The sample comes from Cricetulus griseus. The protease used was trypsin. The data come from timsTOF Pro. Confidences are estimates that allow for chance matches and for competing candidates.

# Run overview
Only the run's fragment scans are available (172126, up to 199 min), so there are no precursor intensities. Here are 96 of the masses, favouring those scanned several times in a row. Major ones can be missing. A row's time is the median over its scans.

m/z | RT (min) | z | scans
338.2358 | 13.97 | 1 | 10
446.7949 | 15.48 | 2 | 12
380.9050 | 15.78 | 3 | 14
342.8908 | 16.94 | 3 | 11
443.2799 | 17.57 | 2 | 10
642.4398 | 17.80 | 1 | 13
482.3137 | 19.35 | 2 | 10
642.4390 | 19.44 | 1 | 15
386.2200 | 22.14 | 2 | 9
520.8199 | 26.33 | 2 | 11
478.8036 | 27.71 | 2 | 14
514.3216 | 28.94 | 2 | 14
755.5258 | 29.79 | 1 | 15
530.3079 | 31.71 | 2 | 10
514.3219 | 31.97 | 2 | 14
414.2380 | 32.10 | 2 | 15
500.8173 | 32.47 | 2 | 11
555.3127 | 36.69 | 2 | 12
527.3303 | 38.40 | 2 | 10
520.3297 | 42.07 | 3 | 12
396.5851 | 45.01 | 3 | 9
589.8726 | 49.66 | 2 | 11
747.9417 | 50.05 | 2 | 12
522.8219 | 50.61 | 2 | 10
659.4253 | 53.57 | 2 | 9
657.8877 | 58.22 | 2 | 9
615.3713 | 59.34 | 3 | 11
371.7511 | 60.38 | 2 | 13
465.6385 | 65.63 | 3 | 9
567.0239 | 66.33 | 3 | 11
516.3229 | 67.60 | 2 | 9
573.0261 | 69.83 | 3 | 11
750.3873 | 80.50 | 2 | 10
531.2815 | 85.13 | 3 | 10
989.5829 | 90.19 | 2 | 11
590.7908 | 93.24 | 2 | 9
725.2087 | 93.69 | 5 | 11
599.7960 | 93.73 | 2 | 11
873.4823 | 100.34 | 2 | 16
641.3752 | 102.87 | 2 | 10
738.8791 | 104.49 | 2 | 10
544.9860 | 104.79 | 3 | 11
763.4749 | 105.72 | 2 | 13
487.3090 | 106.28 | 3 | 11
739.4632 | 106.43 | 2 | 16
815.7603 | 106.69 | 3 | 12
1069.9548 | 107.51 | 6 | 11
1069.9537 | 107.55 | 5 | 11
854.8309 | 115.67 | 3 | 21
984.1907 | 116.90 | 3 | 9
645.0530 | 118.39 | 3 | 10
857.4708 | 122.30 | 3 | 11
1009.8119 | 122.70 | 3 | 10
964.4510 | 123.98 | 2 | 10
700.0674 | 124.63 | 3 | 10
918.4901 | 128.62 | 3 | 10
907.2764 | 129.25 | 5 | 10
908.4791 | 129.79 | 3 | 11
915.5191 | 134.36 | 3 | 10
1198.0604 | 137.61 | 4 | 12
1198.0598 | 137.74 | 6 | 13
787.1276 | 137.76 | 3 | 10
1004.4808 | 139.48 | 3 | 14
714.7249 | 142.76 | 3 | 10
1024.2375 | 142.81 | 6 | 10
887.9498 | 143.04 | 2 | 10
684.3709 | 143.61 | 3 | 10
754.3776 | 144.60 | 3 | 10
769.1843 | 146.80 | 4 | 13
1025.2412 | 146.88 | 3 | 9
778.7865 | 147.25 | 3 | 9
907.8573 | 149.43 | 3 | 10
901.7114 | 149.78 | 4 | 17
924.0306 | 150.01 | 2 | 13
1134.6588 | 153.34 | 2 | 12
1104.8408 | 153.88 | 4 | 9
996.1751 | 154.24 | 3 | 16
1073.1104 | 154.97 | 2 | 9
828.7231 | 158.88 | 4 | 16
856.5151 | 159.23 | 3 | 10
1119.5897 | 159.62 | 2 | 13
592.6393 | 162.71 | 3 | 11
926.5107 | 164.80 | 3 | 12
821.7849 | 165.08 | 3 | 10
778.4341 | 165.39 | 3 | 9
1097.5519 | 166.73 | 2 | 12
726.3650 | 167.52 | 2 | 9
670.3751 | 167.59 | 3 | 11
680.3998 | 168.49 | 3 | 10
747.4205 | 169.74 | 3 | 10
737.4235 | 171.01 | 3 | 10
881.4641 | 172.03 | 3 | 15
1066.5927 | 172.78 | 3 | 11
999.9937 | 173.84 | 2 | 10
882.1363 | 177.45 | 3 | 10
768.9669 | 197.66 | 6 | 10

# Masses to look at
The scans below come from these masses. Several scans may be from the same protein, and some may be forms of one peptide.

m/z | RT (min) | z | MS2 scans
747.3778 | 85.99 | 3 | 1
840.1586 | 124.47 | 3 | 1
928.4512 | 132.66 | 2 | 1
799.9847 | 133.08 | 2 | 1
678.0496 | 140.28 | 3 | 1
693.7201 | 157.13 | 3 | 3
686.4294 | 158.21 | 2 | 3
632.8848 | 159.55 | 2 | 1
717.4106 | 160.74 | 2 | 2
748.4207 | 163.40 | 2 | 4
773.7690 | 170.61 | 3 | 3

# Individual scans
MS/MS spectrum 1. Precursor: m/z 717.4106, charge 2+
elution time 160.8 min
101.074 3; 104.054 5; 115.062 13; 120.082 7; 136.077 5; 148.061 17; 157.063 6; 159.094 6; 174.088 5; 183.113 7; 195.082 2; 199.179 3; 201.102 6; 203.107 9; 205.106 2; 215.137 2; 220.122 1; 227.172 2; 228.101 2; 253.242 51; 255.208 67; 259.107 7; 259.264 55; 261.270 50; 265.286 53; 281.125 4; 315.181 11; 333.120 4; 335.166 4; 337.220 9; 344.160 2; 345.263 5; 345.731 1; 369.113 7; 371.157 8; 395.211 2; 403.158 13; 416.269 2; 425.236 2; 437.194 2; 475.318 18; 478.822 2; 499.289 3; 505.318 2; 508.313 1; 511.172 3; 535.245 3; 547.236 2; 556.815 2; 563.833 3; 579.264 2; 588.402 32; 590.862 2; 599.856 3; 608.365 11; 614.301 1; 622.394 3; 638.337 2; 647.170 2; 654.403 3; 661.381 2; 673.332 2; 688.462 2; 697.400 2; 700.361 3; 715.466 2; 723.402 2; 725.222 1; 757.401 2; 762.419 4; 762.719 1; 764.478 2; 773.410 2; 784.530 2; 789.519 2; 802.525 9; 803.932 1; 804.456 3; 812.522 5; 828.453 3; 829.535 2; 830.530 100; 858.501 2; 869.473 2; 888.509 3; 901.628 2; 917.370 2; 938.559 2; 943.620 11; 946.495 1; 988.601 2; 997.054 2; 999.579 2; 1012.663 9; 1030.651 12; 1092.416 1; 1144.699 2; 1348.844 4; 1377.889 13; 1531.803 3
Candidate: (tmtpro)-GLIEIISNAAE
Assignment confidence: 98%
From: U5 small nuclear ribonucleoprotein 200 kDa helicase (Snrnp200, A0A8C2MZ99)
Ions assigned: y1 = 148.061 | b2 = 475.318 | b3 = 588.402 | b5 = 830.530 | b6 = 943.620 | b7 = 1030.651 | b8 = 1144.699 | y7-NH3 = 700.361 | b5-H2O = 812.522 | internal SNAA = 344.160

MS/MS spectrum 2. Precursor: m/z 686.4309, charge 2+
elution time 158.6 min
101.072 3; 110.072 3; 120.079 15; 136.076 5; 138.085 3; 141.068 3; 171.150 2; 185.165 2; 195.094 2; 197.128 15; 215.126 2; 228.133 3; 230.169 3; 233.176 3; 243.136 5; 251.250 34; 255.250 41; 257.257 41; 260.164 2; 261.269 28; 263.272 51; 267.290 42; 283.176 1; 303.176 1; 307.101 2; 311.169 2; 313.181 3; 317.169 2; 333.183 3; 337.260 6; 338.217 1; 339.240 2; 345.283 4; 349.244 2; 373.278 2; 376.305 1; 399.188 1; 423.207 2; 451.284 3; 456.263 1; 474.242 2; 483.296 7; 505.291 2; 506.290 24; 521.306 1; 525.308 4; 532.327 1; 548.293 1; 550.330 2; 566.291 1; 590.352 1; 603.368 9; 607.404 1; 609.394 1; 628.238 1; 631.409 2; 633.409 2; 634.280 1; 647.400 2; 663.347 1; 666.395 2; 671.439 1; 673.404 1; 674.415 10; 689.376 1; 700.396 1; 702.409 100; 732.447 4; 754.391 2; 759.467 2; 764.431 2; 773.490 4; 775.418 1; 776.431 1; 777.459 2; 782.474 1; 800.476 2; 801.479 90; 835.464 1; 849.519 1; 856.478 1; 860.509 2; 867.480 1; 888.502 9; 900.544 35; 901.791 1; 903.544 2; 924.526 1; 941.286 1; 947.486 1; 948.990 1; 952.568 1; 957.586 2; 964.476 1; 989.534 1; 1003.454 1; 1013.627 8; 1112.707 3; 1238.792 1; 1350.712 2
Candidate: (tmtpro)-SGGPVVVLVQL
Assignment confidence: 90%
From: U5 small nuclear ribonucleoprotein 200 kDa helicase (Snrnp200, A0A8C2MZ99)
Ions assigned: y2 = 260.164 | b3 = 506.290 | b5 = 702.409 | b6 = 801.479 | b7 = 900.544 | b8 = 1013.627 | b9 = 1112.707 | y2-NH3 = 243.136 | a5 = 674.415 | internal GGPV = 311.169 | immonium Q = 101.072

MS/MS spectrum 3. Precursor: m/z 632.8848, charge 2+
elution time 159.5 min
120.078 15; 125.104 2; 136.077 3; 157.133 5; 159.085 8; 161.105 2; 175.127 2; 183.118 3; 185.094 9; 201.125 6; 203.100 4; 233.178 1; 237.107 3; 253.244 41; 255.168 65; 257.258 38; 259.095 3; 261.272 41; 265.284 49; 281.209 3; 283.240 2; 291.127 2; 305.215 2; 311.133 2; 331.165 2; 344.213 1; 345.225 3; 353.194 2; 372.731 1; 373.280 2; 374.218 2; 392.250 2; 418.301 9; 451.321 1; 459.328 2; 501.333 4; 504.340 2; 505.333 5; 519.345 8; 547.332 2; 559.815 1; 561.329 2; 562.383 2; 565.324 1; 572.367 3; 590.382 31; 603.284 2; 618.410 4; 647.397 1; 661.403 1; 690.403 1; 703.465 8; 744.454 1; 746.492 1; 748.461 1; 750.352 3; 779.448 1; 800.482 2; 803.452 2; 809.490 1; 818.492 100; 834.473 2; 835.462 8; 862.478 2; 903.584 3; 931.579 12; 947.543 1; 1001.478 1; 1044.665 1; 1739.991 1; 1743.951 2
Candidate: (tmtpro)-LTAIDILTT
Assignment confidence: 99%
From: U5 small nuclear ribonucleoprotein 200 kDa helicase (Snrnp200, A0A8C2MZ99)
Ions assigned: b1 = 418.301 | b2 = 519.345 | b3 = 590.382 | b4 = 703.465 | b5 = 818.492 | b6 = 931.579 | b7 = 1044.665 | y2-H2O = 203.100 | b2-H2O = 501.333 | b3-H2O = 572.367 | b5-H2O = 800.482 | a3 = 562.383 | a6 = 903.584 | tag ion = 305.215

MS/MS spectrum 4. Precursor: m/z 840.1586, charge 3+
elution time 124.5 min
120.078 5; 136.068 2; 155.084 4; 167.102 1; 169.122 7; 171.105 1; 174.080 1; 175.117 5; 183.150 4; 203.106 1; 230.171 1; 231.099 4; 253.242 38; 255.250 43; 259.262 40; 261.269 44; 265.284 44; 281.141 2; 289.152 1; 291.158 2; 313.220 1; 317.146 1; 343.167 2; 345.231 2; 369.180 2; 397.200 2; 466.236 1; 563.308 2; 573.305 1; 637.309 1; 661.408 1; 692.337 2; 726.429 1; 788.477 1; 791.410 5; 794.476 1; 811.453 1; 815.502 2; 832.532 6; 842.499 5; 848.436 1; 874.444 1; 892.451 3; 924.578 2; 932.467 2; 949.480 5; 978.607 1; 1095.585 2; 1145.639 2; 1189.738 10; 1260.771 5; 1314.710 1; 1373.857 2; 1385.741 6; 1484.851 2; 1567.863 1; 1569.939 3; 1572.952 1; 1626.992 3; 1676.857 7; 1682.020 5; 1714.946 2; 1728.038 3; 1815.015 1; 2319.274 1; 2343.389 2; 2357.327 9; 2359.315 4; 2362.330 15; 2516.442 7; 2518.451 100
Candidate: (tmtpro)-EEEVTGPVIAPLFPQK(tmtpro)R
Assignment confidence: 90%
From: U5 small nuclear ribonucleoprotein 200 kDa helicase (Snrnp200, A0A8C2MZ99)
Ions assigned: y1 = 175.117 | y4 = 832.532 | y7 = 1189.738 | y8 = 1260.771 | y9 = 1373.857 | y12 = 1626.992 | y13 = 1728.038 | b2 = 563.308 | b3 = 692.337 | b4 = 791.410 | b5 = 892.451 | b6 = 949.480 | y4-NH3 = 815.502 | b5-H2O = 874.444 | parent = 2518.451 | immonium F = 120.078

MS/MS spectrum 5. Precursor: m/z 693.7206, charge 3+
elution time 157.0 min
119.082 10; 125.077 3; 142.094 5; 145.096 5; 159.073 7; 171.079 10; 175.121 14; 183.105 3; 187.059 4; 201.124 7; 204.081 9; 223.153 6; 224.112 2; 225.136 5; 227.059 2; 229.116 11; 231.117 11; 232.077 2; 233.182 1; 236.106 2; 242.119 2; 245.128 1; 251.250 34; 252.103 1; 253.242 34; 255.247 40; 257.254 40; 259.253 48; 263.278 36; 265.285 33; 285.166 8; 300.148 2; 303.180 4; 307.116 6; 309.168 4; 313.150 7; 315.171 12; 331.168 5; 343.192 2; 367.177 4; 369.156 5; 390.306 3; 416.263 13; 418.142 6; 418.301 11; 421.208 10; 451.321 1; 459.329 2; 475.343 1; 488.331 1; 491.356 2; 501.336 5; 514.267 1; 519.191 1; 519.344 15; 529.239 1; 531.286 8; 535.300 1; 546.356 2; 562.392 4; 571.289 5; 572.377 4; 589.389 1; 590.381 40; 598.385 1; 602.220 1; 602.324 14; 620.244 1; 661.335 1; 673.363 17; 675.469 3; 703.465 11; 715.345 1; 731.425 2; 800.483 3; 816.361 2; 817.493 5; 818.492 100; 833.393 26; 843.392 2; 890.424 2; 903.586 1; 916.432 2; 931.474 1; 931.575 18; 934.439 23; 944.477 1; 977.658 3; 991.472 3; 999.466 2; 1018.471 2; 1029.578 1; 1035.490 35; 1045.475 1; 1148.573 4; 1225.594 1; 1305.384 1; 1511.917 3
Relative to scan 3, this peptide measures about 814.38 Da heavier. The peaks in common include scan 3's b1, b2, b3, b4, b5 and b6.
Candidate: (tmtpro)-LTAIDILTTC(cam)AADIQR
Assignment confidence: 99%
From: U5 small nuclear ribonucleoprotein 200 kDa helicase (Snrnp200, A0A8C2MZ99)
Ions assigned: y1 = 175.121 | y2 = 303.180 | y3 = 416.263 | y4 = 531.286 | y5 = 602.324 | y6 = 673.363 | y7 = 833.393 | y8 = 934.439 | y9 = 1035.490 | y10 = 1148.573 | b1 = 418.301 | b2 = 519.344 | b3 = 590.381 | b4 = 703.465 | b5 = 818.492 | b6 = 931.575 | y2-H2O = 285.166 | y4-NH3 = 514.267 | y7-NH3 = 816.361 | y8-H2O = 916.432 | y9-NH3 = 1018.471 | b2-H2O = 501.336 | b3-H2O = 572.377 | b5-H2O = 800.483 | a1 = 390.306 | a2 = 491.356 | a3 = 562.392 | a4 = 675.469 | a6 = 903.586 | internal ID-CO = 201.124 | internal C(cam)A-CO = 204.081 | internal ID = 229.116 | internal C(cam)A = 232.077 | internal C(cam)AAD = 418.142

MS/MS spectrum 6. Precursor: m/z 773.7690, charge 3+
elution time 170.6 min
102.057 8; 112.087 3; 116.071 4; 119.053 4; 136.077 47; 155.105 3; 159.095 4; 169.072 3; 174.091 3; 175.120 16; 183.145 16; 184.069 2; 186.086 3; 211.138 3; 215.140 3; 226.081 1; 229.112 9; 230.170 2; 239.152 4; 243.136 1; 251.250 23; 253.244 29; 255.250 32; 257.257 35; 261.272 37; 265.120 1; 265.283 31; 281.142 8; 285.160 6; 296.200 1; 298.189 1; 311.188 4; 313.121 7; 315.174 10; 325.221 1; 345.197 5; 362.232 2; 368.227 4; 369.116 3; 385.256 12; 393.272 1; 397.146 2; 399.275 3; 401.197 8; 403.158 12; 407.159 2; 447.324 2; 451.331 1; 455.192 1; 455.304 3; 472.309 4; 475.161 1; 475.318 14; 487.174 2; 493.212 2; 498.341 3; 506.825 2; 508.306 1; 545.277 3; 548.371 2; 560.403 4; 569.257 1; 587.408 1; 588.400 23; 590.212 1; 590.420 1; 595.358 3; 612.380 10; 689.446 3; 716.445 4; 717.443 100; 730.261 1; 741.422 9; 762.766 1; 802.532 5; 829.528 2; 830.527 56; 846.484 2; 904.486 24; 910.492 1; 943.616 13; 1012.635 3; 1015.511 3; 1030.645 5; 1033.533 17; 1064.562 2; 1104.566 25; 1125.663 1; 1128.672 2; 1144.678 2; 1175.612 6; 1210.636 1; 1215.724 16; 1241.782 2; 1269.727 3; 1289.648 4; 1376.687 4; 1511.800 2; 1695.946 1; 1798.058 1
Compared with scan 1, this peptide measures about 885.48 Da heavier. The peaks in common include that scan's b2, b3, b5, b6, b7 and b8. Shifted by that mass: scan 1's y1 to 1033.533 (y8 here).
Candidate: (tmtpro)-GLIEIISNAAEYENIPIR
Assignment confidence: 99%
From: U5 small nuclear ribonucleoprotein 200 kDa helicase (Snrnp200, A0A8C2MZ99)
Ions assigned: y1 = 175.120 | y3 = 385.256 | y4 = 498.341 | y5 = 612.380 | y6 = 741.422 | y7 = 904.486 | y8 = 1033.533 | y9 = 1104.566 | y10 = 1175.612 | y11 = 1289.648 | y12 = 1376.687 | b1 = 362.232 | b2 = 475.318 | b3 = 588.400 | b4 = 717.443 | b5 = 830.527 | b6 = 943.616 | b7 = 1030.645 | b8 = 1144.678 | b9 = 1215.724 | y3-NH3 = 368.227 | y5-NH3 = 595.358 | y8-H2O = 1015.511 | b7-H2O = 1012.635 | b10-NH3 = 1269.727 | a2 = 447.324 | a3 = 560.403 | a4 = 689.446 | a5 = 802.532 | internal NA = 186.086 | immonium R-NH3 = 112.087 | immonium Y = 136.077

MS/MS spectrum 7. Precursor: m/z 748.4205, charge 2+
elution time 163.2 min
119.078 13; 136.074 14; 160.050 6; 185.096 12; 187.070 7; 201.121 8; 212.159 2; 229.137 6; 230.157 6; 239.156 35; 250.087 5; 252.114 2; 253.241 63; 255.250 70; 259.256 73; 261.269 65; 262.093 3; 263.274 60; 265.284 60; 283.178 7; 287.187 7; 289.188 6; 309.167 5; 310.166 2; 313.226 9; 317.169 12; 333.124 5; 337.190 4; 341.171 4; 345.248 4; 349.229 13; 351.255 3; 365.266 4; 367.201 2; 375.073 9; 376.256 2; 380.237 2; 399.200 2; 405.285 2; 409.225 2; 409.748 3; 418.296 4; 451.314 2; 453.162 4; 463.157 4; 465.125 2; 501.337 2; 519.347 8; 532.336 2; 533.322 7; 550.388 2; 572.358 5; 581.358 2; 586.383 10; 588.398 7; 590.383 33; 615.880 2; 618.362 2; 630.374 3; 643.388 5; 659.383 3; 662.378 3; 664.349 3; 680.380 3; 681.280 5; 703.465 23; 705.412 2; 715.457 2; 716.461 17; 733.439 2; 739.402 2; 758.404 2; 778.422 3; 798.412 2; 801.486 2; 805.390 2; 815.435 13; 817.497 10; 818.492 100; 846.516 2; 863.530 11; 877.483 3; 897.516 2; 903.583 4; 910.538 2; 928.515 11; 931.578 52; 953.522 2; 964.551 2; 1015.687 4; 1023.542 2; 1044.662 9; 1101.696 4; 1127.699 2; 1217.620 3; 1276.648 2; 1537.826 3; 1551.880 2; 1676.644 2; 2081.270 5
Against scan 3, the neutral mass is about 231.07 Da heavier. Shared peaks include that scan's b1, b2, b3, b4, b5, b6 and b7.
Candidate: (tmtpro)-LTAIDILTTC(cam)A
Assignment confidence: 99%
From: U5 small nuclear ribonucleoprotein 200 kDa helicase (Snrnp200, A0A8C2MZ99)
Ions assigned: y2 = 250.087 | b1 = 418.296 | b2 = 519.347 | b3 = 590.383 | b4 = 703.465 | b5 = 818.492 | b6 = 931.578 | b7 = 1044.662 | y3-H2O = 333.124 | b2-H2O = 501.337 | b8-H2O = 1127.699 | a6 = 903.583

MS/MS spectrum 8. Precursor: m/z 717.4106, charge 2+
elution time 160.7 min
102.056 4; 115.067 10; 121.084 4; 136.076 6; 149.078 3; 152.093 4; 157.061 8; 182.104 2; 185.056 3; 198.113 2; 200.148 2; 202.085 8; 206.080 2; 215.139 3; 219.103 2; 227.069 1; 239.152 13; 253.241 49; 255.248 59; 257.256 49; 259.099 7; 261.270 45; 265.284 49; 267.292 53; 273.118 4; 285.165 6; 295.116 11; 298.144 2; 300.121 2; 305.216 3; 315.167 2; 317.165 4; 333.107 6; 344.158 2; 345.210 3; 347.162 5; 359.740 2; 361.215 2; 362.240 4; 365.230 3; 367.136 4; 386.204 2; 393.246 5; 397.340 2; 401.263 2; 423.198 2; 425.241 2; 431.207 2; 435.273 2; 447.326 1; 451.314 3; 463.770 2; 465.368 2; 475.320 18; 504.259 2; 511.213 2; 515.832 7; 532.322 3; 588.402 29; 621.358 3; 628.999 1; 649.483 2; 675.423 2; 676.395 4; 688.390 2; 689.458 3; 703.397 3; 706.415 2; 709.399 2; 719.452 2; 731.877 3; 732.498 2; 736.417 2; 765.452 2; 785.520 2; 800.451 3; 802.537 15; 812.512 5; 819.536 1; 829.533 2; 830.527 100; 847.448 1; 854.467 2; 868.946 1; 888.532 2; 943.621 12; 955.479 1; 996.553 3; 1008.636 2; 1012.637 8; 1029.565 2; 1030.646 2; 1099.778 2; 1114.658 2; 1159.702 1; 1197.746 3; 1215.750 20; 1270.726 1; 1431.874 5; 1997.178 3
Same precursor as scan 1 and at about the same time. The peaks in common include that scan's b2, b3, b5, b6 and b7.
Candidate: (tmtpro)-GLIEIISNAAE
Assignment confidence: 95%
From: U5 small nuclear ribonucleoprotein 200 kDa helicase (Snrnp200, A0A8C2MZ99)
Ions assigned: b1 = 362.240 | b2 = 475.320 | b3 = 588.402 | b5 = 830.527 | b6 = 943.621 | b7 = 1030.646 | b9 = 1215.750 | b5-H2O = 812.512 | b7-H2O = 1012.637 | a2 = 447.326 | a5 = 802.537 | internal SNA = 273.118 | internal ISN = 315.167 | internal SNAA = 344.158 | internal ISNA = 386.204 | immonium E = 102.056 | tag ion = 305.216

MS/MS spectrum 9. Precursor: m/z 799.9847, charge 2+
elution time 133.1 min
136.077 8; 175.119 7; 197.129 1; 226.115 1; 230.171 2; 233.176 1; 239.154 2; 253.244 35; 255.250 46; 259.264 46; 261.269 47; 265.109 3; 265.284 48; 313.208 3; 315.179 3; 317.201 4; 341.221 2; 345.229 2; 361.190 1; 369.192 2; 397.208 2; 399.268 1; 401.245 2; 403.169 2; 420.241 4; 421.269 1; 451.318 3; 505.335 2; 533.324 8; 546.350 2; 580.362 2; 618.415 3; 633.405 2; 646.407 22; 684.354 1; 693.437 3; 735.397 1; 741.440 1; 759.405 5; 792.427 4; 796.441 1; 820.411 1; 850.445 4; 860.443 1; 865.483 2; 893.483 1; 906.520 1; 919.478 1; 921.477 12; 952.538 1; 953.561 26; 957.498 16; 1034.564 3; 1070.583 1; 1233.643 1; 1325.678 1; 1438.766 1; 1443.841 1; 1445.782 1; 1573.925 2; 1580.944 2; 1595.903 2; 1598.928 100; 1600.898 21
Candidate: (tmtpro)-DLIPYLEK(tmtpro)
Assignment confidence: 98%
From: U5 small nuclear ribonucleoprotein 200 kDa helicase (Snrnp200, A0A8C2MZ99)
Ions assigned: y1 = 451.318 | y2 = 580.362 | y3 = 693.437 | y5 = 953.561 | b1 = 420.241 | b2 = 533.324 | b3 = 646.407 | b5 = 906.520 | a2 = 505.335 | a3 = 618.415 | immonium Y = 136.077
Likely co-fragmented peptide: (tmtpro)-VAASC(cam)GAIQYIPTELDQVR (3+), giving y1 = 175.119 | y7 = 860.443 | b7 = 921.477 | y8 = 957.498 | b8 = 1034.564 | y9 = 1070.583 | y10 = 1233.643 | b10 = 1325.678 | b11 = 1438.766

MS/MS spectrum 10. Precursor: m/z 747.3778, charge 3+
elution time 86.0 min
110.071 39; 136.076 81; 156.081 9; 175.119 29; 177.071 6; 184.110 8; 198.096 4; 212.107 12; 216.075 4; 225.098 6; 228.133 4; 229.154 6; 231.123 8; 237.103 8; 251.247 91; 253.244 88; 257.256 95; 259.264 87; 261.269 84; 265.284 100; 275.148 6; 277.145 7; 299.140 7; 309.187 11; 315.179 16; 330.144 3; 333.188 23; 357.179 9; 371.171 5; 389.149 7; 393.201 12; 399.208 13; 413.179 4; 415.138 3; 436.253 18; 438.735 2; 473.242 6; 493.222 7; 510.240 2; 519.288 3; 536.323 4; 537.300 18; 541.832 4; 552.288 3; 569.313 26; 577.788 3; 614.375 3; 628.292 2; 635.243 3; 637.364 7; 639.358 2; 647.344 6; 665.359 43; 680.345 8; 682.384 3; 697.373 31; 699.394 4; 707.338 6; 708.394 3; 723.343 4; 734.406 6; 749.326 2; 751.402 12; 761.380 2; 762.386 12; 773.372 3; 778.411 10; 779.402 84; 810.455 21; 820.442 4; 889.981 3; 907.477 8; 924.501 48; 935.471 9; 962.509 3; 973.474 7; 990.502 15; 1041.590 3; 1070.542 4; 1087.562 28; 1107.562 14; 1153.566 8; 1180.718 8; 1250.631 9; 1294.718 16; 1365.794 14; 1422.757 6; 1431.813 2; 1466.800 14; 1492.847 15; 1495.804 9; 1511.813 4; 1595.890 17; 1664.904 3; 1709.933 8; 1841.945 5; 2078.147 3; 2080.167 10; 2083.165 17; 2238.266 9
Candidate: (tmtpro)-MTQNPNYYNLQGISHR
Assignment confidence: 99%
From: U5 small nuclear ribonucleoprotein 200 kDa helicase (Snrnp200, A0A8C2MZ99)
Ions assigned: y1 = 175.119 | y3 = 399.208 | y5 = 569.313 | y6 = 697.373 | y7 = 810.455 | y8 = 924.501 | y9 = 1087.562 | y10 = 1250.631 | b1 = 436.253 | b2 = 537.300 | b3 = 665.359 | b4 = 779.402 | b6 = 990.502 | b7 = 1153.566 | y5-NH3 = 552.288 | y6-NH3 = 680.345 | y8-NH3 = 907.477 | y9-NH3 = 1070.542 | b2-H2O = 519.288 | b3-H2O = 647.344 | b4-NH3 = 762.386 | b6-NH3 = 973.474 | a3 = 637.364 | a6 = 962.509 | immonium H = 110.071 | immonium Y = 136.076

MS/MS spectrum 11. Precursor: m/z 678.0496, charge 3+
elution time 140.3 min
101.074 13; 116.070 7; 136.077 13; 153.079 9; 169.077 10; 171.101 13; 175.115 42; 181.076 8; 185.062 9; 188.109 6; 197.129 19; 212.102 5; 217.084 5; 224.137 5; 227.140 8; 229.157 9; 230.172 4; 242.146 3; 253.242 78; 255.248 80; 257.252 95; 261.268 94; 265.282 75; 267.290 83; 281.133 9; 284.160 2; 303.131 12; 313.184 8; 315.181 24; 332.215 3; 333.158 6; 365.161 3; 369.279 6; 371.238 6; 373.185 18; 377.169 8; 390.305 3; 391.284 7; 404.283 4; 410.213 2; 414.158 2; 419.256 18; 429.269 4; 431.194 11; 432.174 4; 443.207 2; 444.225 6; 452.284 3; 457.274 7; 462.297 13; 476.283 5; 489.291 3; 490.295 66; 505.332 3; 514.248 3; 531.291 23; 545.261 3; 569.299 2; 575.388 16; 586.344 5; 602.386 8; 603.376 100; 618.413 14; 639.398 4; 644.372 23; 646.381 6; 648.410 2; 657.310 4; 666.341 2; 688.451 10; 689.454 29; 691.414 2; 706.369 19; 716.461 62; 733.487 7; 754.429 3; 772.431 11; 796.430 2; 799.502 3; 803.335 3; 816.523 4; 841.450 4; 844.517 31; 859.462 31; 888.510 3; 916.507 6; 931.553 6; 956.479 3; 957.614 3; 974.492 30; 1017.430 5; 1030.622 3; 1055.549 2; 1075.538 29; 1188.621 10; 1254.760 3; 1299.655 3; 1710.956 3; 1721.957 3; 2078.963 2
Candidate: (tmtpro)-NALLQLTDSQIADVAR
Assignment confidence: 99%
From: U5 small nuclear ribonucleoprotein 200 kDa helicase (Snrnp200, A0A8C2MZ99)
Ions assigned: y5 = 531.291 | y6 = 644.372 | y7 = 772.431 | y8 = 859.462 | y9 = 974.492 | y10 = 1075.538 | y11 = 1188.621 | b1 = 419.256 | b2 = 490.295 | b3 = 603.376 | b4 = 716.461 | b5 = 844.517 | b6 = 957.614 | y7-H2O = 754.429 | y8-H2O = 841.450 | y9-H2O = 956.479 | y12-NH3 = 1299.655 | b3-NH3 = 586.344 | a2 = 462.297 | a3 = 575.388 | a5 = 816.523 | internal QIA = 313.184 | internal TDSQ = 432.174

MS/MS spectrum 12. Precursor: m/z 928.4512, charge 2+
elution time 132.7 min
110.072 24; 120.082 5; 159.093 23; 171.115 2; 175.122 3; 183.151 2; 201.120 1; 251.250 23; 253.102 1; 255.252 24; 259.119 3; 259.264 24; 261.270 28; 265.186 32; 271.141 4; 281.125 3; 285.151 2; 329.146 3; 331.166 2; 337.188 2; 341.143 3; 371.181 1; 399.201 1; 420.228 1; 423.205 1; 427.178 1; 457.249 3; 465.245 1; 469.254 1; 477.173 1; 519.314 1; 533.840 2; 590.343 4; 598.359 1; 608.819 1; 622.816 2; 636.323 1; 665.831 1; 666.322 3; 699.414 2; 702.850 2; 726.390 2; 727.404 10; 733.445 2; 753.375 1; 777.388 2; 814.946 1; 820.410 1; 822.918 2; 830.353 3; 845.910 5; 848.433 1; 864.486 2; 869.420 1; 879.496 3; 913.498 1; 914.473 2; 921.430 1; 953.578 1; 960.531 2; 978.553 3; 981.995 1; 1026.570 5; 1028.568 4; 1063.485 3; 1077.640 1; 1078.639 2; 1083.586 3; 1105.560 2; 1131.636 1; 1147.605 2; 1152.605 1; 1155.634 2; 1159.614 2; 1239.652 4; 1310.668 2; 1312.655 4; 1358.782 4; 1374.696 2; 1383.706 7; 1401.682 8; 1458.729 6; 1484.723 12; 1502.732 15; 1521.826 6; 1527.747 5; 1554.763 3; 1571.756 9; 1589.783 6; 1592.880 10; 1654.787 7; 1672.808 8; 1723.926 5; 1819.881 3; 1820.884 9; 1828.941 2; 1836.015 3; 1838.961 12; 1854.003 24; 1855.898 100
Candidate: (tmtpro)-DVAHWLGC(cam)SATSTF
Assignment confidence: 99%
From: U5 small nuclear ribonucleoprotein 200 kDa helicase (Snrnp200, A0A8C2MZ99)
Ions assigned: b2 = 519.314 | b3 = 590.343 | b4 = 727.404 | b5 = 913.498 | b6 = 1026.570 | b7 = 1083.586 | b9^2+ = 665.831 | b10 = 1401.682 | b11 = 1502.732 | b12 = 1589.783 | b13^2+ = 845.910 | b9-H2O = 1312.655 | b10-H2O = 1383.706 | b11-H2O = 1484.723 | b12-H2O = 1571.756 | b13-H2O = 1672.808 | a4 = 699.414 | parent = 1855.898 | immonium H = 110.072 | immonium F = 120.082 | immonium W = 159.093

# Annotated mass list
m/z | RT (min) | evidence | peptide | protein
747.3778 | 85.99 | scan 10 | (tmtpro)-MTQNPNYYNLQGISHR | Snrnp200
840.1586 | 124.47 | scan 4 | (tmtpro)-EEEVTGPVIAPLFPQK(tmtpro)R | Snrnp200
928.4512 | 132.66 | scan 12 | (tmtpro)-DVAHWLGC(cam)SATSTF | Snrnp200
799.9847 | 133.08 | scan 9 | (tmtpro)-DLIPYLEK(tmtpro) | Snrnp200
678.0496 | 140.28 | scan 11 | (tmtpro)-NALLQLTDSQIADVAR | Snrnp200
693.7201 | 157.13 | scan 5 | (tmtpro)-LTAIDILTTC(cam)AADIQR | Snrnp200
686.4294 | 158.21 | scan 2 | (tmtpro)-SGGPVVVLVQL | Snrnp200
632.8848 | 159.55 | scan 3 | (tmtpro)-LTAIDILTT | Snrnp200
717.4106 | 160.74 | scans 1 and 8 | (tmtpro)-GLIEIISNAAE | Snrnp200
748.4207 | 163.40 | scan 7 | (tmtpro)-LTAIDILTTC(cam)A | Snrnp200
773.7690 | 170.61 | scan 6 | (tmtpro)-GLIEIISNAAEYENIPIR | Snrnp200

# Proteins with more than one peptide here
- Scans 1, 2, 3, 4, 5, 6, 7, 8, 9, 10, 11 and 12: 11 peptides of U5 small nuclear ribonucleoprotein 200 kDa helicase (Snrnp200, A0A8C2MZ99). These scans cover residues 1499-1512, 1571-1586, 1596-1603, 1764-1779, 1844-1861, 1995-2010, 2032-2042 and 2045-2061 of its 2137 residues.